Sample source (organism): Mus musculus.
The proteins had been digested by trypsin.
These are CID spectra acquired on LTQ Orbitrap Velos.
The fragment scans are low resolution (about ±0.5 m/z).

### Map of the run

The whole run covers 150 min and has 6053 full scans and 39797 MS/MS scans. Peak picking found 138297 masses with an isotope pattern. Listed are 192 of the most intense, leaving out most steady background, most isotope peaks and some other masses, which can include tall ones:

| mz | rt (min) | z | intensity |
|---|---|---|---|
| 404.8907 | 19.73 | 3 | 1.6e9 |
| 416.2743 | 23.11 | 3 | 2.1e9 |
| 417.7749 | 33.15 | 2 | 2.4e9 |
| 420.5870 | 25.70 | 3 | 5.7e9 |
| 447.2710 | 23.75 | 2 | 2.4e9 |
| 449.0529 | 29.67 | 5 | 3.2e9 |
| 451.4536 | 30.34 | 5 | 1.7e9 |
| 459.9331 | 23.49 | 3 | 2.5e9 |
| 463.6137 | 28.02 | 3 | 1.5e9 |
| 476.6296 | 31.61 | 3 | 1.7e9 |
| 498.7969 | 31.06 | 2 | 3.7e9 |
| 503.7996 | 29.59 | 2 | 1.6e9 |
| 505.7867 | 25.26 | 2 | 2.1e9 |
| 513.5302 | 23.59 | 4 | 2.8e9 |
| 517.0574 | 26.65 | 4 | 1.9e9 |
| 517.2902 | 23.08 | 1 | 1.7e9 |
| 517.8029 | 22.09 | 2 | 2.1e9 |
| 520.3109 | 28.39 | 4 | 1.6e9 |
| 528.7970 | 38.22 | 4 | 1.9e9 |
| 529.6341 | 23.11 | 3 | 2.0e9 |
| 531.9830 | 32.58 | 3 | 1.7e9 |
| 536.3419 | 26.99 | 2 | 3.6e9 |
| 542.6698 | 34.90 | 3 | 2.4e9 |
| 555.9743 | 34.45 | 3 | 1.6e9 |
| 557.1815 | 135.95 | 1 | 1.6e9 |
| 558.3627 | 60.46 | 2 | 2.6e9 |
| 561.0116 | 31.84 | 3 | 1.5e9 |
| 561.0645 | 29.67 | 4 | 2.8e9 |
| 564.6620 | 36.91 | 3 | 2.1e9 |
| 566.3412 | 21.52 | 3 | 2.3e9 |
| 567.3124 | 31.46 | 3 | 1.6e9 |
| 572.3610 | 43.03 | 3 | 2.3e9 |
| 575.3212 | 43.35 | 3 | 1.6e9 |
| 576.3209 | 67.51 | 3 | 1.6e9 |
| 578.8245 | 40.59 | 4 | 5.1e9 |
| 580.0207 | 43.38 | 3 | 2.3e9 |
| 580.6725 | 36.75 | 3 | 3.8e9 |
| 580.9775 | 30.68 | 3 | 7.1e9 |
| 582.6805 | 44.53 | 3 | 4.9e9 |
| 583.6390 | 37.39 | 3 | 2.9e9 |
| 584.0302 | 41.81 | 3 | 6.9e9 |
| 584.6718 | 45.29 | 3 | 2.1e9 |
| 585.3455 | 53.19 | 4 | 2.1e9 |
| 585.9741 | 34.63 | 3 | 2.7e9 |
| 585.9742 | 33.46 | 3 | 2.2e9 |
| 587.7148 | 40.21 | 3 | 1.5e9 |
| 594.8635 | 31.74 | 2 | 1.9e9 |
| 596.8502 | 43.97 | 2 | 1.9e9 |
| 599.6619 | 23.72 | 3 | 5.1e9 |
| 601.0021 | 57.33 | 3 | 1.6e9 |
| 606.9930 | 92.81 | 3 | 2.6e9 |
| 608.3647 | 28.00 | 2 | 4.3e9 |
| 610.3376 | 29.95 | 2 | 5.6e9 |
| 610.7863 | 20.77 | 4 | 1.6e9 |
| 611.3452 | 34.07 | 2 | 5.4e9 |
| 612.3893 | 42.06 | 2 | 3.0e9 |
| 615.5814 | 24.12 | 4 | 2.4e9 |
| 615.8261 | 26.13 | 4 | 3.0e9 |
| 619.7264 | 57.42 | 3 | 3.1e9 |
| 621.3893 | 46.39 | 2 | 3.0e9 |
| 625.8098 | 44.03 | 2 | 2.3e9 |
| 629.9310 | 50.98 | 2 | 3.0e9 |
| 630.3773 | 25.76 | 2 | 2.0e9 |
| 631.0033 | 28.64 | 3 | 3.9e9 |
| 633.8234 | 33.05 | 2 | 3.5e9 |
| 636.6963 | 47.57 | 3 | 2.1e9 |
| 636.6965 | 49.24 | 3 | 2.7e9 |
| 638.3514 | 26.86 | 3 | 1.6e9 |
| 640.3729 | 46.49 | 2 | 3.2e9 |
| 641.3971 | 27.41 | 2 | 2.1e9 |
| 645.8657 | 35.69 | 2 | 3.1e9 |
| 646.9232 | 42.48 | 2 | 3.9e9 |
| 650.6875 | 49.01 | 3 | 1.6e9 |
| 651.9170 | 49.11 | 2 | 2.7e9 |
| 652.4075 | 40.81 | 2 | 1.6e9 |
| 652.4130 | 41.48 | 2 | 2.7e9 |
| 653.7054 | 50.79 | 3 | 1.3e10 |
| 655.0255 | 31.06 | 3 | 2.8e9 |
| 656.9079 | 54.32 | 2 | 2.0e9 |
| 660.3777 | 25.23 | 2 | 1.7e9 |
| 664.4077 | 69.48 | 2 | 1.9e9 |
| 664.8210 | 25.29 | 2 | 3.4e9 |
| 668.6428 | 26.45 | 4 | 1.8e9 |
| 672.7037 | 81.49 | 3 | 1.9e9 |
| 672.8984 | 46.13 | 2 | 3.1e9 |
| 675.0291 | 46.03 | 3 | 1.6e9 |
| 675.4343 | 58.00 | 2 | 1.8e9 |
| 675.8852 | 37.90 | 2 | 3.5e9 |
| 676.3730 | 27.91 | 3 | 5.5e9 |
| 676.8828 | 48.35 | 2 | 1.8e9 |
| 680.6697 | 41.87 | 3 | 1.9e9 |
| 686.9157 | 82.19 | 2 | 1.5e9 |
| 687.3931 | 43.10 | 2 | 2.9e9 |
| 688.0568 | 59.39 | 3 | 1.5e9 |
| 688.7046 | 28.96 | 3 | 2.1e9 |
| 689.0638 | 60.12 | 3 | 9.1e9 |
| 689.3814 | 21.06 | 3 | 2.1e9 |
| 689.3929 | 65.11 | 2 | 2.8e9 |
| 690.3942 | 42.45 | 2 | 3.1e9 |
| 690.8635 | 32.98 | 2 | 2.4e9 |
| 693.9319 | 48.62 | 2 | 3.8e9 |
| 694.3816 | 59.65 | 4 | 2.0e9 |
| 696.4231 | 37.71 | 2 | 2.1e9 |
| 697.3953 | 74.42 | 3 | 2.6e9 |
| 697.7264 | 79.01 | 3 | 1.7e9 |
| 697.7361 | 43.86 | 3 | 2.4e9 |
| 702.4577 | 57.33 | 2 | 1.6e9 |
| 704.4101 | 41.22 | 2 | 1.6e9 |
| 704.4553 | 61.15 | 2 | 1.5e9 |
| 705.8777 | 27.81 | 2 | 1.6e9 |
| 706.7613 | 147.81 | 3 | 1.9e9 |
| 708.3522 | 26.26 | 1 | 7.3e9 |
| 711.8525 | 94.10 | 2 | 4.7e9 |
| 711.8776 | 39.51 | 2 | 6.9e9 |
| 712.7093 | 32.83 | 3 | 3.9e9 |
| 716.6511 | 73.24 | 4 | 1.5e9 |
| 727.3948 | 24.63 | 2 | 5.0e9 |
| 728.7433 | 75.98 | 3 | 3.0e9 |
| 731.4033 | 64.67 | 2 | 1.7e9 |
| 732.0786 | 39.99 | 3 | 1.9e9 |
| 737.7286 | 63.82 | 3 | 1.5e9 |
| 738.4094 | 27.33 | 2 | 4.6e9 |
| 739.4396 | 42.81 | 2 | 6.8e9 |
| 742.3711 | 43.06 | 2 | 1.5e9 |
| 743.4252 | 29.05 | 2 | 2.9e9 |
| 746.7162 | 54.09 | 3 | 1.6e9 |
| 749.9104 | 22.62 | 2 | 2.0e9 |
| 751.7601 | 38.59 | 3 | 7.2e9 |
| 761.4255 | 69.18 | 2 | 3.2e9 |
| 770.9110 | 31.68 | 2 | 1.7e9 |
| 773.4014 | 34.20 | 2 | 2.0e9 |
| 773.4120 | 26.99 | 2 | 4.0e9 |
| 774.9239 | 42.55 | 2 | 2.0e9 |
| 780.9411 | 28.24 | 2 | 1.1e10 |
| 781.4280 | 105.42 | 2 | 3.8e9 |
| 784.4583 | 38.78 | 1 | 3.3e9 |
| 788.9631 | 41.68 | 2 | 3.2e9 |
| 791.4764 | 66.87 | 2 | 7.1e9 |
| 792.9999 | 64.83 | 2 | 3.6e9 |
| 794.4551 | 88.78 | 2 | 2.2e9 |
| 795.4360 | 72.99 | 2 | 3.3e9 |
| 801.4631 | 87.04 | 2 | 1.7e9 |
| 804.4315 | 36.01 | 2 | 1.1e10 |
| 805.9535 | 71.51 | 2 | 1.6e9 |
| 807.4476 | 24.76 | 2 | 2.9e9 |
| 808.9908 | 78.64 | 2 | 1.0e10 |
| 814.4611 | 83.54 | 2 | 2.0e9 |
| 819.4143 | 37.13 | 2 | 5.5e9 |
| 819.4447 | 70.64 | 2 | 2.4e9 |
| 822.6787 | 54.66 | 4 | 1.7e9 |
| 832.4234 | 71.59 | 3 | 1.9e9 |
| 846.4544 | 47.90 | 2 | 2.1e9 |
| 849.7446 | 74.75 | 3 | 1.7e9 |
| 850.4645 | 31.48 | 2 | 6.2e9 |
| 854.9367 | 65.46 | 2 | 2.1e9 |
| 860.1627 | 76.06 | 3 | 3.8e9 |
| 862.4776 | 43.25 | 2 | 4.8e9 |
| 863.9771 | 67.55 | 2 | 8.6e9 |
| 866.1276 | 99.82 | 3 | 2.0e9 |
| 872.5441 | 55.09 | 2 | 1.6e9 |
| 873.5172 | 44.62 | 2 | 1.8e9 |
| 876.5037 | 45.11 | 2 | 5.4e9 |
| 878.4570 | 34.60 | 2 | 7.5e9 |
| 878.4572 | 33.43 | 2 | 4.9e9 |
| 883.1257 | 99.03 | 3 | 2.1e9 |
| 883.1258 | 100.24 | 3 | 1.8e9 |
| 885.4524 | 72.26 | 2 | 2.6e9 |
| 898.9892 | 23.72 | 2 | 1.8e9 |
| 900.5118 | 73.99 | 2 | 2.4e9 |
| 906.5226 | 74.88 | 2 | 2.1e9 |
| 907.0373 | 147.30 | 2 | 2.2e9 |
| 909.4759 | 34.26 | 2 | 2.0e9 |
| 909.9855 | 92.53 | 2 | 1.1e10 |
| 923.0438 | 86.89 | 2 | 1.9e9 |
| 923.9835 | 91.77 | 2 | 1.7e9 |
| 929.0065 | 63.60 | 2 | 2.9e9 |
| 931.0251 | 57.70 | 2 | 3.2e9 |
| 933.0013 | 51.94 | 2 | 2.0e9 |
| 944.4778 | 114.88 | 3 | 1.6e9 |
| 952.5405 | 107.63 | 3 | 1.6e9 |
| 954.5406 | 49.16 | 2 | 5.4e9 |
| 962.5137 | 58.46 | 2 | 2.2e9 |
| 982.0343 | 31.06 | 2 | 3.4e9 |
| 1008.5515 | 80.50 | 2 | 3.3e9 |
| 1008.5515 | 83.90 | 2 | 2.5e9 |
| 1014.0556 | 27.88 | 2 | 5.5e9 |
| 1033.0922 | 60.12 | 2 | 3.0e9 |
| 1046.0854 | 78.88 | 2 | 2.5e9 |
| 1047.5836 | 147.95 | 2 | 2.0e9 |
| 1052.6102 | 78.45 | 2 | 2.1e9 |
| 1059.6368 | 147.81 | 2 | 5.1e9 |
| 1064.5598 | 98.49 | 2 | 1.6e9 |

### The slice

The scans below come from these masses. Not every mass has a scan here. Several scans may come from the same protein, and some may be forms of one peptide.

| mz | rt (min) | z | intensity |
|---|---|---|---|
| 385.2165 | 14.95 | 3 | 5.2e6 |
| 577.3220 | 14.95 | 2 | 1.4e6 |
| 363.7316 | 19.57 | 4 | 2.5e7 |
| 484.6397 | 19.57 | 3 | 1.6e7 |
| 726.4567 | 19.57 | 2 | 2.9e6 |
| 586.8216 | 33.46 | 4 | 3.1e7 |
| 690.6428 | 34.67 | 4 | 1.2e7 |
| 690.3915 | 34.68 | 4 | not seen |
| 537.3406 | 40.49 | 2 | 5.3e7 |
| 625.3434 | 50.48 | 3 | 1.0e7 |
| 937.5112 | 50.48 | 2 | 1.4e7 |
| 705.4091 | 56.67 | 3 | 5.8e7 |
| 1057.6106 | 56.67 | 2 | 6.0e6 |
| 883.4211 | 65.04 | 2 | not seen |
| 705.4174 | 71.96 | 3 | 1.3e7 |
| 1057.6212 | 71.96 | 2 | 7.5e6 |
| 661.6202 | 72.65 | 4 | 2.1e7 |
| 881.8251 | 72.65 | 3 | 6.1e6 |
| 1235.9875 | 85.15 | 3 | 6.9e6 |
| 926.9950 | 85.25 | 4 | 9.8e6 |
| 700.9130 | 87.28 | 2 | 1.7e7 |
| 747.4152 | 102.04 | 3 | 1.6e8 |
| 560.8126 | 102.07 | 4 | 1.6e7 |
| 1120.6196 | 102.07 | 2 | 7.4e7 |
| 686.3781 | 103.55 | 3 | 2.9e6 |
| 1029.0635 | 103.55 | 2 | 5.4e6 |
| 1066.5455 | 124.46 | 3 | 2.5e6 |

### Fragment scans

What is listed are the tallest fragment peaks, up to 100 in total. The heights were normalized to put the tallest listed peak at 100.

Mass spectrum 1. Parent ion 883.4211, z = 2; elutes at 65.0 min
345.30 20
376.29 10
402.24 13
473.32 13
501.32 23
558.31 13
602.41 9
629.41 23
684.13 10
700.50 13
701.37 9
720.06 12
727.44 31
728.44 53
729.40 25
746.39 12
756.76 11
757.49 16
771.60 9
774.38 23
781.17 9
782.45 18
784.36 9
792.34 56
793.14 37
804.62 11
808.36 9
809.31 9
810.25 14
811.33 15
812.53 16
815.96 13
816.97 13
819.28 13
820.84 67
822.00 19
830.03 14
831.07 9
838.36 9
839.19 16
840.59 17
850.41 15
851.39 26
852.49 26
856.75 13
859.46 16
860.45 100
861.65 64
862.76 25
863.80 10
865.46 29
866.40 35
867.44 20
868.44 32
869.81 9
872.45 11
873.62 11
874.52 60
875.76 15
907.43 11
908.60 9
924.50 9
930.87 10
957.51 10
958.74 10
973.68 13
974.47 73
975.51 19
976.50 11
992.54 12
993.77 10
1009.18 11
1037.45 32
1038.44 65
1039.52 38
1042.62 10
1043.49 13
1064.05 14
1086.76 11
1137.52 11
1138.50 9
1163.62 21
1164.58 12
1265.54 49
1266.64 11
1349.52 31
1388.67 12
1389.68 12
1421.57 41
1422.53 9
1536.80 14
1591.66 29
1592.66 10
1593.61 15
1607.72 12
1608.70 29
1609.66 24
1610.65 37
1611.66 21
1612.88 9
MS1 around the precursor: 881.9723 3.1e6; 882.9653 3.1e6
Matches:
  (tmt)-DGVGAVMDS(fo)MELER: fair
Annotated peaks:
792.34	y6
907.43	y7
1038.44	y8
1137.52	y9
1265.54	y11
1421.57	y13
345.30	b1
402.24	b2
501.32	b3
558.31	b4
629.41	b5
728.44	b6
859.46	b7
974.47	b8
1349.52	b11
1591.66	b13
774.38	y6-H2O
473.32	a3
700.50	a6
874.52	parent-H2O 2+
729.40	b6 isotope
975.51	b8 isotope
1039.52	y8 isotope
1138.50	y9 isotope
1266.64	y11 isotope
1422.53	y13 isotope
1592.66	b13 isotope

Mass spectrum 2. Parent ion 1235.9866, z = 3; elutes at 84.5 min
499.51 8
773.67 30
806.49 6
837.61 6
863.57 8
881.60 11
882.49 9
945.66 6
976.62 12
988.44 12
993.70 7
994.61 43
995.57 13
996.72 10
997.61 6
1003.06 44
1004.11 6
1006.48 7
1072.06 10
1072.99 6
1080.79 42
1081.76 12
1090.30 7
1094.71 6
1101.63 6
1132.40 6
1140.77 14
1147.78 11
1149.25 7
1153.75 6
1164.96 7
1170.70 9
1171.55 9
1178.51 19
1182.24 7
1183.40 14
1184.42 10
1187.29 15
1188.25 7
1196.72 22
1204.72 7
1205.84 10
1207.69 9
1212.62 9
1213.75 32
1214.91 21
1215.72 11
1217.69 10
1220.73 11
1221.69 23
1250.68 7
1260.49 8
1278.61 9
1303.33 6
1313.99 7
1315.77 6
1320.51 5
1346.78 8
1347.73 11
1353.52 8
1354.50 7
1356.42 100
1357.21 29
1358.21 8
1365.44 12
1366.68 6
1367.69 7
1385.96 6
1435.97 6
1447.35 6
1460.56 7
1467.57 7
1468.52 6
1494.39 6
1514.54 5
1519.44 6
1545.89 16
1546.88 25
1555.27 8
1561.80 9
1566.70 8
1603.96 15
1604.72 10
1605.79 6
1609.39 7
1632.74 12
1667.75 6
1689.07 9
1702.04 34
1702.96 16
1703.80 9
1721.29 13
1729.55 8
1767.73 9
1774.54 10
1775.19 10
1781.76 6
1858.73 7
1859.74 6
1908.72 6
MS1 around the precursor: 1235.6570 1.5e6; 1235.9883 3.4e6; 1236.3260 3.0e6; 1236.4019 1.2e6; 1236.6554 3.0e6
Matches:
  (tmt)-VLGPPTSIPPK(tmt)PPGPVTMDSESEEMLAADQR isolated at M+1: firm
Annotated peaks:
1278.61	y11
1365.44	y12
806.49	y14 2+
1908.72	y17
1080.79	y20 2+
1356.42	y23 2+
1555.27	y27 2+
1603.96	y28 2+
1632.74	y29 2+
1689.07	y30 2+
499.51	b3
881.60	b7
994.61	b8
1545.89	b11
773.67	b11 2+
1213.75	b20 2+
1702.04	b29 2+
1132.40	y10-NH3
1260.49	y11-H2O
1447.35	y25-H2O 2+
863.57	b7-H2O
976.62	b8-H2O
1170.70	b19 2+ or b10-H2O
995.57	b8 isotope

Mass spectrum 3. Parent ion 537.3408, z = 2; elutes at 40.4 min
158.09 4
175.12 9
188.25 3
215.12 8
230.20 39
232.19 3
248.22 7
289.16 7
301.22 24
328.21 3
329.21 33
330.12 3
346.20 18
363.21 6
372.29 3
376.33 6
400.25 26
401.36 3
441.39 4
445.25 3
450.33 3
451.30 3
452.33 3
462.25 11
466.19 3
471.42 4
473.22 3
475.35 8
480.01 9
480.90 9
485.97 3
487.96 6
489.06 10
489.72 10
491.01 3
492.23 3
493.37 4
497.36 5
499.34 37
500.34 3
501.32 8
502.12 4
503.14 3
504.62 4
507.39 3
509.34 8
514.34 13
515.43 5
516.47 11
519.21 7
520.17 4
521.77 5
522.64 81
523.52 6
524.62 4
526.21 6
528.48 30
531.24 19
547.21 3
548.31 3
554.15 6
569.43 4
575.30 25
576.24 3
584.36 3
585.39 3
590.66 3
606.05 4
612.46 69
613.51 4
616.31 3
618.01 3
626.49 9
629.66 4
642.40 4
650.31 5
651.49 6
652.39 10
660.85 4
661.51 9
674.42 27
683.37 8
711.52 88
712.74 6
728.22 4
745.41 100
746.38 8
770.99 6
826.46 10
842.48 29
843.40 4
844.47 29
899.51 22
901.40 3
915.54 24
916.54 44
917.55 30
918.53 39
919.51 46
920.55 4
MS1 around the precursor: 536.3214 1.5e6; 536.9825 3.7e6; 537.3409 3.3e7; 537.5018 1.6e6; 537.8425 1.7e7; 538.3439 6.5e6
Matches:
  (tmt)-VAVLVMGR: firm
Annotated peaks:
175.12	y1
232.19	y2
363.21	y3
462.25	y4
575.30	y5
674.42	y6
745.41	y7
329.21	b1
400.25	b2
499.34	b3
612.46	b4
711.52	b5
842.48	b6
899.51	b7
158.09	y1-NH3
215.12	y2-NH3
346.20	y3-NH3
301.22	a1
372.29	a2
471.42	a3
528.48	parent-H2O 2+
401.36	b2 isotope
500.34	b3 isotope
576.24	y5 isotope
613.51	b4 isotope
746.38	y7 isotope
843.40	b6 isotope

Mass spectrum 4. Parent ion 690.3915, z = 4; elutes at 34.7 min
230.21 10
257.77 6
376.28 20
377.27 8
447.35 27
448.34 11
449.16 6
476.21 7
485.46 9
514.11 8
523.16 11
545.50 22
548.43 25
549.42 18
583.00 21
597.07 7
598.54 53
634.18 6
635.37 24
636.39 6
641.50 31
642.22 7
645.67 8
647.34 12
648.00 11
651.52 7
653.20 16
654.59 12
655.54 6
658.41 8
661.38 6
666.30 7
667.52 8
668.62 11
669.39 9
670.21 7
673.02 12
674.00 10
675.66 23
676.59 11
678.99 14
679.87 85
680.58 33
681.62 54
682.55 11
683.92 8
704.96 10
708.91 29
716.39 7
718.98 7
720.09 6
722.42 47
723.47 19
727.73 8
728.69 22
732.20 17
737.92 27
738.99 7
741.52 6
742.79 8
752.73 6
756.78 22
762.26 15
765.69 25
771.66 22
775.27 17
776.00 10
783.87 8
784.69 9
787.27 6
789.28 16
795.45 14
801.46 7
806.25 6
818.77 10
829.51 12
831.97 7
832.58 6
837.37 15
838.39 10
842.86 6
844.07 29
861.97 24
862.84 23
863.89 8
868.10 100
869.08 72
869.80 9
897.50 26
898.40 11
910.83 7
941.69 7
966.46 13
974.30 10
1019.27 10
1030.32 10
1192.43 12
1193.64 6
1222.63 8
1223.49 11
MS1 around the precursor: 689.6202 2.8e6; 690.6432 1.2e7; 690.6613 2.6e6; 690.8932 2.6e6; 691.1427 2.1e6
Matches:
  (tmt)-QRWPGLEK(tmt)LPEEDSSTAK(tmt): firm
Annotated peaks:
376.28	y1
447.35	y2
635.37	y4
722.42	y5
837.37	y6
966.46	y7
597.07	y9 2+
831.97	y11 2+
1030.32	y15 2+
257.77	b2 2+
727.73	b8 2+
897.50	b11 2+
598.54	b11 3+
641.50	b12 3+
1019.27	b13 2+
679.87	b13 3+
548.43	y3 or y8 2+
448.34	y2 isotope
636.39	y4 isotope
723.47	y5 isotope
838.39	y6 isotope

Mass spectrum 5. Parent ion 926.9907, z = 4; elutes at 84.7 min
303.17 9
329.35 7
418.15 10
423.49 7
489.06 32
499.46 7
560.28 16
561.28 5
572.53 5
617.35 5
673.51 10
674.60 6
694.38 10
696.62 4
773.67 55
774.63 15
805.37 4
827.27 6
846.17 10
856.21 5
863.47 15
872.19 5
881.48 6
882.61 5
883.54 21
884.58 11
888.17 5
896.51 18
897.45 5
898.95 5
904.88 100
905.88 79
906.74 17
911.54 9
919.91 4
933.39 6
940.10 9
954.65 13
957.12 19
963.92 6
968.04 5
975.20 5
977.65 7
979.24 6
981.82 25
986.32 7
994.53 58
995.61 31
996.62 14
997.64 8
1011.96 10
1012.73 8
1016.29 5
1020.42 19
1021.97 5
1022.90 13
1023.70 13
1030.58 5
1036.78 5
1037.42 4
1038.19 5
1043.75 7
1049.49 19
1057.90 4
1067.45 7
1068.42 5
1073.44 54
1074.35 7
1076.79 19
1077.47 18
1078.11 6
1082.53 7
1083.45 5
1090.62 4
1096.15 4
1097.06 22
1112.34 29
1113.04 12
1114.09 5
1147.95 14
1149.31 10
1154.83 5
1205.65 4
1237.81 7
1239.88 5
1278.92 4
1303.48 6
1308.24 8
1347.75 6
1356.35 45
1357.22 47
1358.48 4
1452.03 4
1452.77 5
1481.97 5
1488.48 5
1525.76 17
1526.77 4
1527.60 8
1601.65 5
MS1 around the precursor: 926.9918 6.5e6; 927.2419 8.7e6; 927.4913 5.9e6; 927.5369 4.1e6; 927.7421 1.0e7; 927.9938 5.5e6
Matches:
  (tmt)-VLGPPTSIPPK(tmt)PPGPVTMDSESEEMLAADQR: firm
Annotated peaks:
303.17	y2
418.15	y3
489.06	y4
560.28	y5
673.51	y6
933.39	y8
1149.31	y10
954.65	y17 2+
1356.35	y23 2+
904.88	y23 3+
329.35	b1
499.46	b3
881.48	b7
994.53	b8
773.67	b11 2+
1113.04	b18 2+
1278.92	b21 2+
1022.90	y19-H2O 2+
863.47	b7-H2O
561.28	y5 isotope
674.60	y6 isotope
995.61	b8 isotope

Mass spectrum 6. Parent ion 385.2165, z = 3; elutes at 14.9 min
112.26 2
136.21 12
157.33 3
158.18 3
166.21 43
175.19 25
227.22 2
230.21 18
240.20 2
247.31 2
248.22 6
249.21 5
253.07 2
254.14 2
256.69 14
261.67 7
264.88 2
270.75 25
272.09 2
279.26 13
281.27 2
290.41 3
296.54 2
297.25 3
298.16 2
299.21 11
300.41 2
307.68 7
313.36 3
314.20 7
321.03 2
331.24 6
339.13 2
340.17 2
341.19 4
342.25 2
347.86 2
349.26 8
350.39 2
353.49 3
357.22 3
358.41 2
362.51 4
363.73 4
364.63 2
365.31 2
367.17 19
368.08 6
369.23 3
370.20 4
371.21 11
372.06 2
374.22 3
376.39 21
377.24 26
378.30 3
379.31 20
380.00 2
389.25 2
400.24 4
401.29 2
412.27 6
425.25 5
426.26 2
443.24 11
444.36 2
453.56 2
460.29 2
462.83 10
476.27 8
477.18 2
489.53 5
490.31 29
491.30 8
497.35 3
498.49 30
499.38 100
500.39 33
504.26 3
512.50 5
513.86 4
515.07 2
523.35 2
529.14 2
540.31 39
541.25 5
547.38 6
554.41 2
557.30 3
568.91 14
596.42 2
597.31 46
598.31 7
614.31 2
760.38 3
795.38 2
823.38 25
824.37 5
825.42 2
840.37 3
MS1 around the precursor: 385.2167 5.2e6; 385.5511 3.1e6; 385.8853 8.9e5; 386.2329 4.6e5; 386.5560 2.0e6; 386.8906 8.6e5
Matches:
  (tmt)-FYGPERR: firm
Annotated peaks:
175.19	y1
331.24	y2
166.21	y2 2+
460.29	y3
557.30	y4
279.26	y4 2+
614.31	y5
307.68	y5 2+
377.24	b1
540.31	b2
597.31	b3
823.38	b5
490.31	b6 2+
314.20	y2-NH3
443.24	y3-NH3
349.26	a1
379.31	parent-H2O 3+
136.21	imm(Y)
378.30	b1 isotope
444.36	y3-NH3 isotope
541.25	b2 isotope
598.31	b3 isotope
824.37	b5 isotope

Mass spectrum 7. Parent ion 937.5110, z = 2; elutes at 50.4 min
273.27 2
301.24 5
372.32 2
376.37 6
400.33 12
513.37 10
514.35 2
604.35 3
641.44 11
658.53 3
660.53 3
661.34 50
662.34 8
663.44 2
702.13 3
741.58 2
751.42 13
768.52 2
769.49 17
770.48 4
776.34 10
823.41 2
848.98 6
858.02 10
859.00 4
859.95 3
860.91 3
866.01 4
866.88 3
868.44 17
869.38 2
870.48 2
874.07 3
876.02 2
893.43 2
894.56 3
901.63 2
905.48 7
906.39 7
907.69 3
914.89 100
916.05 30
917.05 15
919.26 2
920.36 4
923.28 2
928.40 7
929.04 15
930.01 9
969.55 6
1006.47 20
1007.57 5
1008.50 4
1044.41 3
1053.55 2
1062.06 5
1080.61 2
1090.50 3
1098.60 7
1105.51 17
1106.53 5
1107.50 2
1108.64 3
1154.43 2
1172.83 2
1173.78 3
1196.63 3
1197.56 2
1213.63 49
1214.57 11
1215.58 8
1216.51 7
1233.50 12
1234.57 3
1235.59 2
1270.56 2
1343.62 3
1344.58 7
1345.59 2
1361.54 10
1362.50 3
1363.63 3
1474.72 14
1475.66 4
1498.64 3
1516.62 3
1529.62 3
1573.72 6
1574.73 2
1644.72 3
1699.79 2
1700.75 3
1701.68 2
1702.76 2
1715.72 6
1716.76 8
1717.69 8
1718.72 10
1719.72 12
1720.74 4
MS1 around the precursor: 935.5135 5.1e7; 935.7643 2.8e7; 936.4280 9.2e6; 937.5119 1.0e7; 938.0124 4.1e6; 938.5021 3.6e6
Matches:
  (tmt)-AVLQQVTEDGC(nem)K(tmt): firm
Annotated peaks:
376.37	y1
604.35	y2
661.34	y3
776.34	y4
905.48	y5
1006.47	y6
1105.51	y7
1233.50	y8
1361.54	y9
1474.72	y10
1573.72	y11
301.24	b1
400.33	b2
513.37	b3
641.44	b4
769.49	b5
868.44	b6
969.55	b7
1098.60	b8
1213.63	b9
1270.56	b10
1498.64	b11
1343.62	y9-H2O
1344.58	y9-NH3
751.42	b5-H2O
1080.61	b8-H2O
1196.63	b9-NH3
273.27	a1
372.32	a2
514.35	b3 isotope
662.34	y3 isotope
770.48	b5 isotope
869.38	b6 isotope
1007.57	y6 isotope
1106.53	y7 isotope
1197.56	b9-NH3 isotope
1214.57	b9 isotope
1234.57	y8 isotope
1345.59	y9-NH3 isotope
1362.50	y9 isotope
1475.66	y10 isotope
1574.73	y11 isotope

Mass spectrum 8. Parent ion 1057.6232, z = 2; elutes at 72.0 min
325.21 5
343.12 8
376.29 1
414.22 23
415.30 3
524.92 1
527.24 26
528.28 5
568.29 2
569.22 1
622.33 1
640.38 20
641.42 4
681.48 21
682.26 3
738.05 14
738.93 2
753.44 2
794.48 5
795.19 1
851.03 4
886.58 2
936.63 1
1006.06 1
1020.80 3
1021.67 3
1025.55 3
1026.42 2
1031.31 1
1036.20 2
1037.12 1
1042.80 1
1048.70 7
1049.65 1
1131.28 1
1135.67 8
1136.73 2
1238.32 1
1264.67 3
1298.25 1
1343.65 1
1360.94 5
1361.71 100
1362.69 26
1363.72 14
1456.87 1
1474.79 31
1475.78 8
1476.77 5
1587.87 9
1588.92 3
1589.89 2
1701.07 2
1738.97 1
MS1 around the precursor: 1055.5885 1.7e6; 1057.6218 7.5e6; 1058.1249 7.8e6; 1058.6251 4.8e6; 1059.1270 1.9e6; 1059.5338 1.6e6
Matches:
  (ac)-AASAALILPESPSMK(tmt)K(tmt): firm
Annotated peaks:
376.29	y1
1135.67	y6
1264.67	y7
1361.71	y8
681.48	y8 2+
1474.79	y9
738.05	y9 2+
1587.87	y10
794.48	y10 2+
1701.07	y11
851.03	y11 2+
886.58	y12 2+
343.12	b4
414.22	b5
527.24	b6
640.38	b7
753.44	b8
1738.97	b15
1456.87	y9-H2O
325.21	b4-H2O
622.33	b7-H2O
415.30	b5 isotope
528.28	b6 isotope
641.42	b7 isotope
1136.73	y6 isotope
1362.69	y8 isotope
1475.78	y9 isotope
1588.92	y10 isotope

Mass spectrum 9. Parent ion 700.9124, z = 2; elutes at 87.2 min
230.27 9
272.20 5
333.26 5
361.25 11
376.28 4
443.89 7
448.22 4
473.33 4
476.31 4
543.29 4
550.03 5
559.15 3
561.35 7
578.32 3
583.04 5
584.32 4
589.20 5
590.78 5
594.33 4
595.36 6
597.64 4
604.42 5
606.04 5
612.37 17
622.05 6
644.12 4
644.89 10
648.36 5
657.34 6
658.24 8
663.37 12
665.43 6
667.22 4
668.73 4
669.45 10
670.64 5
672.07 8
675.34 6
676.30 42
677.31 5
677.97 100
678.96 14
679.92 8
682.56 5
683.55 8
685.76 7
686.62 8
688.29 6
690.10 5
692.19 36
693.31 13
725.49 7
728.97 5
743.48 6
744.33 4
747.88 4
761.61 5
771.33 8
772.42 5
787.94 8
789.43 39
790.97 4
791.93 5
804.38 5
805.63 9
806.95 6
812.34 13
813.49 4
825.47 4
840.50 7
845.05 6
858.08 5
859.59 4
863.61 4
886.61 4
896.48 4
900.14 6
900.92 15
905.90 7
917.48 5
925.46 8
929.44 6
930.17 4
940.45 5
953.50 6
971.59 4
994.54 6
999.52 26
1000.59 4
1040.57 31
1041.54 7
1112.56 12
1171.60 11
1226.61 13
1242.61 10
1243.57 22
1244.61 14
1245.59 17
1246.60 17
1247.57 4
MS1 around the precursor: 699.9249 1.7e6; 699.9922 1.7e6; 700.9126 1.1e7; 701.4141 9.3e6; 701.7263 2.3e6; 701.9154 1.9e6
Matches:
  (tmt)-MSLS(fo)LPLINR: tentative
  (tmt)-MS(fo)LSLPLINR: speculative
Positional isomers that this scan does not fully resolve.
Annotated peaks for the leading candidate:
612.37	y5
725.49	y6
840.50	y7
953.50	y8
1040.57	y9
361.25	b1
448.22	b2
561.35	b3
676.30	b4
789.43	b5
999.52	b7
1112.56	b8
1226.61	b9
594.33	y5-H2O
595.36	y5-NH3
543.29	b3-H2O
658.24	b4-H2O
771.33	b5-H2O
333.26	a1
648.36	a4
692.19	parent-H2O 2+
677.31	b4 isotope
1000.59	b7 isotope
1041.54	y9 isotope

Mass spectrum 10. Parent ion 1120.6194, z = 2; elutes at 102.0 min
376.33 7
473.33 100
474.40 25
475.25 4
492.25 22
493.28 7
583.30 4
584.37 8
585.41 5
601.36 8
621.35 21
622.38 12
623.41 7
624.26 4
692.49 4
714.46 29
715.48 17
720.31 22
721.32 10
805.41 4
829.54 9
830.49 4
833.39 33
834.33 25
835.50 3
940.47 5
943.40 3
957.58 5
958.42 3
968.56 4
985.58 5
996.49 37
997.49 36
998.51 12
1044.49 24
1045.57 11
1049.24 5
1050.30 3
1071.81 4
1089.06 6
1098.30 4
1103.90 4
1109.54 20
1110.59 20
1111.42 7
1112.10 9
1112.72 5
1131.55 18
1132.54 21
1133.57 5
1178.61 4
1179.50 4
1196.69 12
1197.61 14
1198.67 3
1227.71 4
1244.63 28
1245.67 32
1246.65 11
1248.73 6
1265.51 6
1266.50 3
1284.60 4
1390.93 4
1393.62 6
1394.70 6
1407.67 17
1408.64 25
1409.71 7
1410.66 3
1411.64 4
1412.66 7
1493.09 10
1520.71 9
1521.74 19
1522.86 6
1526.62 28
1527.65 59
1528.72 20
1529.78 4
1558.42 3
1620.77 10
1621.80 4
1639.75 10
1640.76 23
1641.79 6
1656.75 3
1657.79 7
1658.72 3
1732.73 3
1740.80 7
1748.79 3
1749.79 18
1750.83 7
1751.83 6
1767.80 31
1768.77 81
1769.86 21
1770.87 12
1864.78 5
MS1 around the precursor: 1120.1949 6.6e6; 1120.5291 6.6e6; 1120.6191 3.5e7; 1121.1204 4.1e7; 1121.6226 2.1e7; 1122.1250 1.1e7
Matches:
  (tmt)-FDEVLYLSSQDLQPK(tmt): firm
Annotated peaks:
376.33	y1
473.33	y2
601.36	y3
714.46	y4
829.54	y5
957.58	y6
1044.49	y7
1131.55	y8
1244.63	y9
1407.67	y10
1520.71	y11
492.25	b2
621.35	b3
720.31	b4
833.39	b5
996.49	b6
1109.54	b7
1196.69	b8
1411.64	b10
1526.62	b11
1639.75	b12
1767.80	b13
1864.78	b14
583.30	y3-H2O
584.37	y3-NH3
940.47	y6-NH3
1227.71	y9-NH3
1178.61	b8-H2O
1265.51	b9-H2O
1393.62	b10-H2O
1749.79	b13-H2O
805.41	a5
968.56	a6
474.40	y2 isotope
493.28	b2 isotope
715.48	y4 isotope
721.32	b4 isotope
830.49	y5 isotope
958.42	y6 isotope
1045.57	y7 isotope
1266.50	b9-H2O isotope

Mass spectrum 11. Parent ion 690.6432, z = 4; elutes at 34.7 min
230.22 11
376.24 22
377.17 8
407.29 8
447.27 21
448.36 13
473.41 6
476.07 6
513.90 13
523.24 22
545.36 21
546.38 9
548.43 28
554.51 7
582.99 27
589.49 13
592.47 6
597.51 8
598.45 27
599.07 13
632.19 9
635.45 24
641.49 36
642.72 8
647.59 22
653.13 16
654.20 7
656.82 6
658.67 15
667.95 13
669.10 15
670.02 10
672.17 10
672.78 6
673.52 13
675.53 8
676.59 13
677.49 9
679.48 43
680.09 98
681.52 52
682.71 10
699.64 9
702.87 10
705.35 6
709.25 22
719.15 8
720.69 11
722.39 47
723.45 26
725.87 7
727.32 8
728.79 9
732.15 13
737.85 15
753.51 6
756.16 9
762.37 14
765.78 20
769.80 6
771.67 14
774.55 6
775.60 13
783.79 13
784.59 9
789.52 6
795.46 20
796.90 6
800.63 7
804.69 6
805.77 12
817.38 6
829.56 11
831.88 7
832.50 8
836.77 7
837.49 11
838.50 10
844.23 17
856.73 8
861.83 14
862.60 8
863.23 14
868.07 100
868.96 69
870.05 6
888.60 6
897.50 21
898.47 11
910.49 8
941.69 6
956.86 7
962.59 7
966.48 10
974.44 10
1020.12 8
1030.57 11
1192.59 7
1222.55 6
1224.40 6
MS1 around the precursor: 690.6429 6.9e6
Matches:
  (tmt)-QRWPGLEK(tmt)LPEEDSSTAK(tmt) isolated at M+1: firm
Annotated peaks:
376.24	y1
447.27	y2
635.45	y4
722.39	y5
837.49	y6
966.48	y7
1192.59	y9
831.88	y11 2+
897.50	b11 2+
641.49	b12 3+
680.09	b13 3+
705.35	y5-NH3
548.43	y3 or y8 2+
723.45	y5 isotope

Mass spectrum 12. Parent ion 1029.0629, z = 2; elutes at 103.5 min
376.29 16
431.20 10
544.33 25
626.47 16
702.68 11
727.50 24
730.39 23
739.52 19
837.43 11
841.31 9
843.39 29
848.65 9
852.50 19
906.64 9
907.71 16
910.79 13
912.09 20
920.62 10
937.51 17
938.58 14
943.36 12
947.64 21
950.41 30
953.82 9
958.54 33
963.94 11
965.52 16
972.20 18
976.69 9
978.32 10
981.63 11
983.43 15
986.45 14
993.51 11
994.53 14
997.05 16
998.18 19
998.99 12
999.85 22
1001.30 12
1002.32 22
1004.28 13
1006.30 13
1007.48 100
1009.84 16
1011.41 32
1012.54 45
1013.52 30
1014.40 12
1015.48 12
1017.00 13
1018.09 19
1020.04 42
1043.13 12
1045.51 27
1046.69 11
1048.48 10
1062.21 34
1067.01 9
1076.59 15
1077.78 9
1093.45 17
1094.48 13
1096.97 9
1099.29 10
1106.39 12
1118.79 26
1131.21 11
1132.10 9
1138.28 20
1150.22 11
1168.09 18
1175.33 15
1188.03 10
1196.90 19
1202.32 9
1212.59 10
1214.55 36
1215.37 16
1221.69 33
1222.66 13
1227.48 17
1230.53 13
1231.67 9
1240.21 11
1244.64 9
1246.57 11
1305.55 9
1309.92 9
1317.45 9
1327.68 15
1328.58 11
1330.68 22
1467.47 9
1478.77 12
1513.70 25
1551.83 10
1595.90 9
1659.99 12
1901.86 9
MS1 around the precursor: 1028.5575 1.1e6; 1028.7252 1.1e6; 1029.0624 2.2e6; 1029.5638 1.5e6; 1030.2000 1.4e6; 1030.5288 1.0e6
Matches:
  (tmt)-NSLWLSDWVTSYK(tmt): firm
Annotated peaks:
376.29	y1
626.47	y3
727.50	y4
1012.54	y6
1214.55	y8
1327.68	y9
1513.70	y10
431.20	b2
544.33	b3
730.39	b4
843.39	b5
1045.51	b7
1330.68	b9
994.53	y6-H2O
1020.04	parent-H2O 2+
1013.52	y6 isotope
1046.69	b7 isotope
1215.37	y8 isotope
1328.58	y9 isotope

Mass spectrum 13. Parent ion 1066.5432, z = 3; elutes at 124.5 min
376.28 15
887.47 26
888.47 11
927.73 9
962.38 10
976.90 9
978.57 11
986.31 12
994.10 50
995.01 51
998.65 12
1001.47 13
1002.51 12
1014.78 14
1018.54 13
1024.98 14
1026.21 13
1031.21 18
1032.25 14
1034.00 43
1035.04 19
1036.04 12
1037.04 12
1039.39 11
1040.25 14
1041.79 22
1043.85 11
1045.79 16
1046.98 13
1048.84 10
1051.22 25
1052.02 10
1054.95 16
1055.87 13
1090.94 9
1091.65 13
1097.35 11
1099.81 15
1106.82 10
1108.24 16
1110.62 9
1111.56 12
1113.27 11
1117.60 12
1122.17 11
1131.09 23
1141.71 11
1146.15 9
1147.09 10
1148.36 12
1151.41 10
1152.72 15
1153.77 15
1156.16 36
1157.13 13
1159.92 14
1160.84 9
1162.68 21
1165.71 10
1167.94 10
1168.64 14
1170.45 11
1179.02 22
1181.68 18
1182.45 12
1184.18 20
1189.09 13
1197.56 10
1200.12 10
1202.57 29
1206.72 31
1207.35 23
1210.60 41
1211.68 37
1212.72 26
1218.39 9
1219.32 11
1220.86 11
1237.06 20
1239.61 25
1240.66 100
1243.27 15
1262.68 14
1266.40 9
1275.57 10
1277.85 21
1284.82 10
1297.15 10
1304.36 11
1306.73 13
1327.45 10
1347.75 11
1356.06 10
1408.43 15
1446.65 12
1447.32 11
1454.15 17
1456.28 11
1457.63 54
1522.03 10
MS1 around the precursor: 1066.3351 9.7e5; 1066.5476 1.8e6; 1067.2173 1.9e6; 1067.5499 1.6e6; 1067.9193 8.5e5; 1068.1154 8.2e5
Matches: none found

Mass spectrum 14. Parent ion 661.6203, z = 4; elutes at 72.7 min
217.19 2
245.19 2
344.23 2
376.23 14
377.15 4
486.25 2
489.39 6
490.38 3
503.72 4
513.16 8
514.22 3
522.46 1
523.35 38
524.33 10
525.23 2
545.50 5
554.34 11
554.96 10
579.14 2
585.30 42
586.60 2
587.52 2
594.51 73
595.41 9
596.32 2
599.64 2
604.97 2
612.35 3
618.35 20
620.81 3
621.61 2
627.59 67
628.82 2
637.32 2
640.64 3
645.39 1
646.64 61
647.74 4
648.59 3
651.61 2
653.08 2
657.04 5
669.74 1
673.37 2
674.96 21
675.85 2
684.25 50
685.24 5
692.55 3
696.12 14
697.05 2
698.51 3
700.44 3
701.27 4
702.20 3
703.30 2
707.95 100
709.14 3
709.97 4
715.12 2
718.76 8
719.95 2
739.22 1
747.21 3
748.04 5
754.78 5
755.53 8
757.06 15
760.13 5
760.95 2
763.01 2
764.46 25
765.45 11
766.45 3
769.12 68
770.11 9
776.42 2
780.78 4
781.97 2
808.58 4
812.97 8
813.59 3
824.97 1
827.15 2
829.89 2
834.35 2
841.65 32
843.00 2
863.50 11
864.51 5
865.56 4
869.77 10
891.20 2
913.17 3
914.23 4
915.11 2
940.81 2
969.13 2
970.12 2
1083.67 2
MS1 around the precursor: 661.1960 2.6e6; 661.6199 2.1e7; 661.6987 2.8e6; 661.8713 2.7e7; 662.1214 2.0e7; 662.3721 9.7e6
Matches:
  (tmt)-ILMNPQRDDSHPFVGLAFK(tmt): firm
Annotated peaks:
376.23	y1
523.35	y2
764.46	y5
863.50	y6
554.34	y8 2+
700.44	b10 2+
769.12	b11 2+
627.59	b14 3+
646.64	b15 3+
684.25	b16 3+
707.95	b17 3+
757.06	b18 3+
594.51	y3 or b13 3+
377.15	y1 isotope
524.33	y2 isotope
765.45	y5 isotope
864.51	y6 isotope

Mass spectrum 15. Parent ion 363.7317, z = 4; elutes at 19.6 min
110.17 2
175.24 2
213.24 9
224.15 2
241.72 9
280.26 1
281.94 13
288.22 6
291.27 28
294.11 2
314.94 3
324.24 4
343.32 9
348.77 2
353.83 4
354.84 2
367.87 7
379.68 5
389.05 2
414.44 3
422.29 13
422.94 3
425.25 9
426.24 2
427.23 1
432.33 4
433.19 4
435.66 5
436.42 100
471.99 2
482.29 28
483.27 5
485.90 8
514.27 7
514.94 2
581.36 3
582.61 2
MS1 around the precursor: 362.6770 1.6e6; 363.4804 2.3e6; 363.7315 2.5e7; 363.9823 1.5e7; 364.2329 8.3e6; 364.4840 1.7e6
Matches:
  (tmt)-K(tmt)FHVGHLR: firm
Annotated peaks:
288.22	y2
425.25	y3
213.24	y3 2+
482.29	y4
241.72	y4 2+
581.36	y5
291.27	y5 2+
436.42	b3 2+
485.90	b4 2+
343.32	b5 3+
110.17	imm(H)
426.24	y3 isotope
483.27	y4 isotope

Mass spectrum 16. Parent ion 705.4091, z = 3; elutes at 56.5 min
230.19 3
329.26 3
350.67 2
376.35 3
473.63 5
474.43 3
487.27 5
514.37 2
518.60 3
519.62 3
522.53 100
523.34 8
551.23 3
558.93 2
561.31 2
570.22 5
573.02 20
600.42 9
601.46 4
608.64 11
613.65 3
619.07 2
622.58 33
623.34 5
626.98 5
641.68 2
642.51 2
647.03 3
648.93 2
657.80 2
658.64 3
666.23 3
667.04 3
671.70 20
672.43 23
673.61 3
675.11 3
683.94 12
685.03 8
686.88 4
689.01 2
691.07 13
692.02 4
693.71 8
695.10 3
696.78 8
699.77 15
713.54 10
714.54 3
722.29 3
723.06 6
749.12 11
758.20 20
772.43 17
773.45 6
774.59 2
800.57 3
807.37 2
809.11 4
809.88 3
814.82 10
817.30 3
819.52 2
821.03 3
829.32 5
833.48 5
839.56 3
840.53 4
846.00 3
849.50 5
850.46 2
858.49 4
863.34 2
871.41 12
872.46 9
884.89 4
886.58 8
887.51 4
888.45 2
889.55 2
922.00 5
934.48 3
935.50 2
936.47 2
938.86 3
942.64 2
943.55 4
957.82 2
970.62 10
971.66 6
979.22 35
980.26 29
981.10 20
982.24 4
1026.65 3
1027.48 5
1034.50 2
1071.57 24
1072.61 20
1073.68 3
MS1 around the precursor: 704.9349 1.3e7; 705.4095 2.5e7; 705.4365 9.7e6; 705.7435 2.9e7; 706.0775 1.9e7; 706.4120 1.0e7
Matches:
  (tmt)-LK(tmt)C(nem)DTVVTAISAGPR: firm
Annotated peaks:
329.26	y3
487.27	y5
600.42	y6
772.43	y8
871.41	y9
1071.57	y11
886.58	y14 2+
522.53	b4 2+
573.02	b5 2+
622.58	b6 2+
758.20	b9 2+
814.82	b10 2+
713.54	b8-H2O 2+
749.12	b9-H2O 2+
671.70	b7 2+ or y7
970.62	y10 or b14 2+
699.77	parent-H2O 3+
601.46	y6 isotope
773.45	y8 isotope
1072.61	y11 isotope

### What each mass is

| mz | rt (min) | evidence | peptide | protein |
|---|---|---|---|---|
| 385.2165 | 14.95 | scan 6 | (tmt)-FYGPERR | Prxl2a |
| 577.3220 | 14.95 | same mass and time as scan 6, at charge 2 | (tmt)-FYGPERR | Prxl2a |
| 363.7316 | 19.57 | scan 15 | (tmt)-K(tmt)FHVGHLR | Rars2 |
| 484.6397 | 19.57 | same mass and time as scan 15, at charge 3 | (tmt)-K(tmt)FHVGHLR | Rars2 |
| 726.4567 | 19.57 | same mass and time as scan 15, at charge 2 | (tmt)-K(tmt)FHVGHLR | Rars2 |
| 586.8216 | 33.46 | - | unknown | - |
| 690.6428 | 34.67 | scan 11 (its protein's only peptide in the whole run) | (tmt)-QRWPGLEK(tmt)LPEEDSSTAK(tmt) isolated at M+1 | Mocs1 (rests on one peptide) |
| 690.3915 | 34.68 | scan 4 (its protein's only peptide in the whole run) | (tmt)-QRWPGLEK(tmt)LPEEDSSTAK(tmt) | Mocs1 (rests on one peptide) |
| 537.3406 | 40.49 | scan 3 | (tmt)-VAVLVMGR | H6pd |
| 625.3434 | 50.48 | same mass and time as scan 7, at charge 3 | (tmt)-AVLQQVTEDGC(nem)K(tmt) | Rars2 |
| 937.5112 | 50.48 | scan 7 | (tmt)-AVLQQVTEDGC(nem)K(tmt) | Rars2 |
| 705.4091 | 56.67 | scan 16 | (tmt)-LK(tmt)C(nem)DTVVTAISAGPR | Rars2 |
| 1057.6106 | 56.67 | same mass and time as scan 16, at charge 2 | (tmt)-LK(tmt)C(nem)DTVVTAISAGPR | Rars2 |
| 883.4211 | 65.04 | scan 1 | (tmt)-DGVGAVMDS(fo)MELER (uncertain) | Gfm1, if the peptide is right |
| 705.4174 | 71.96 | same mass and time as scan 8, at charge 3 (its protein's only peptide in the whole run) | (ac)-AASAALILPESPSMK(tmt)K(tmt) | Commd10 (rests on one peptide) |
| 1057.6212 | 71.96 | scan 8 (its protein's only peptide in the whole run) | (ac)-AASAALILPESPSMK(tmt)K(tmt) | Commd10 (rests on one peptide) |
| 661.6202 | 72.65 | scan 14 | (tmt)-ILMNPQRDDSHPFVGLAFK(tmt) | Gfm1 |
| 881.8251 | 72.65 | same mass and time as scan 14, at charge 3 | (tmt)-ILMNPQRDDSHPFVGLAFK(tmt) | Gfm1 |
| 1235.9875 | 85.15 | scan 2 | (tmt)-VLGPPTSIPPK(tmt)PPGPVTMDSESEEMLAADQR isolated at M+1 | Fkbp15 |
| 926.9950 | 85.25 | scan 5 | (tmt)-VLGPPTSIPPK(tmt)PPGPVTMDSESEEMLAADQR | Fkbp15 |
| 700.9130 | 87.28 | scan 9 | (tmt)-MSLS(fo)LPLINR (site uncertain) | H6pd |
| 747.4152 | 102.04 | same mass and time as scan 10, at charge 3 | (tmt)-FDEVLYLSSQDLQPK(tmt) | Rars2 |
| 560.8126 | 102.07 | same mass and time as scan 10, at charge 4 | (tmt)-FDEVLYLSSQDLQPK(tmt) | Rars2 |
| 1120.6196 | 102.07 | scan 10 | (tmt)-FDEVLYLSSQDLQPK(tmt) | Rars2 |
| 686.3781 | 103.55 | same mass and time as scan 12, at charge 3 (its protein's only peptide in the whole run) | (tmt)-NSLWLSDWVTSYK(tmt) | Cpxm2 (rests on one peptide) |
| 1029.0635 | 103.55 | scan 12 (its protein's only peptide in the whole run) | (tmt)-NSLWLSDWVTSYK(tmt) | Cpxm2 (rests on one peptide) |
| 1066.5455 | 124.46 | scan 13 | unknown | - |

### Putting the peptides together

- Scans 3 and 9: 2 peptides of GDH/6PGL endoplasmic bifunctional protein (H6pd, Q8CFX1). These scans cover residues 727-736 and 740-747 of its 789 residues.
- Scans 7, 10, 15 and 16: 4 peptides of Probable arginine--tRNA ligase, mitochondrial (Rars2, Q3U186). These scans cover residues 72-86, 100-111, 139-146 and 505-519 of its 578 residues.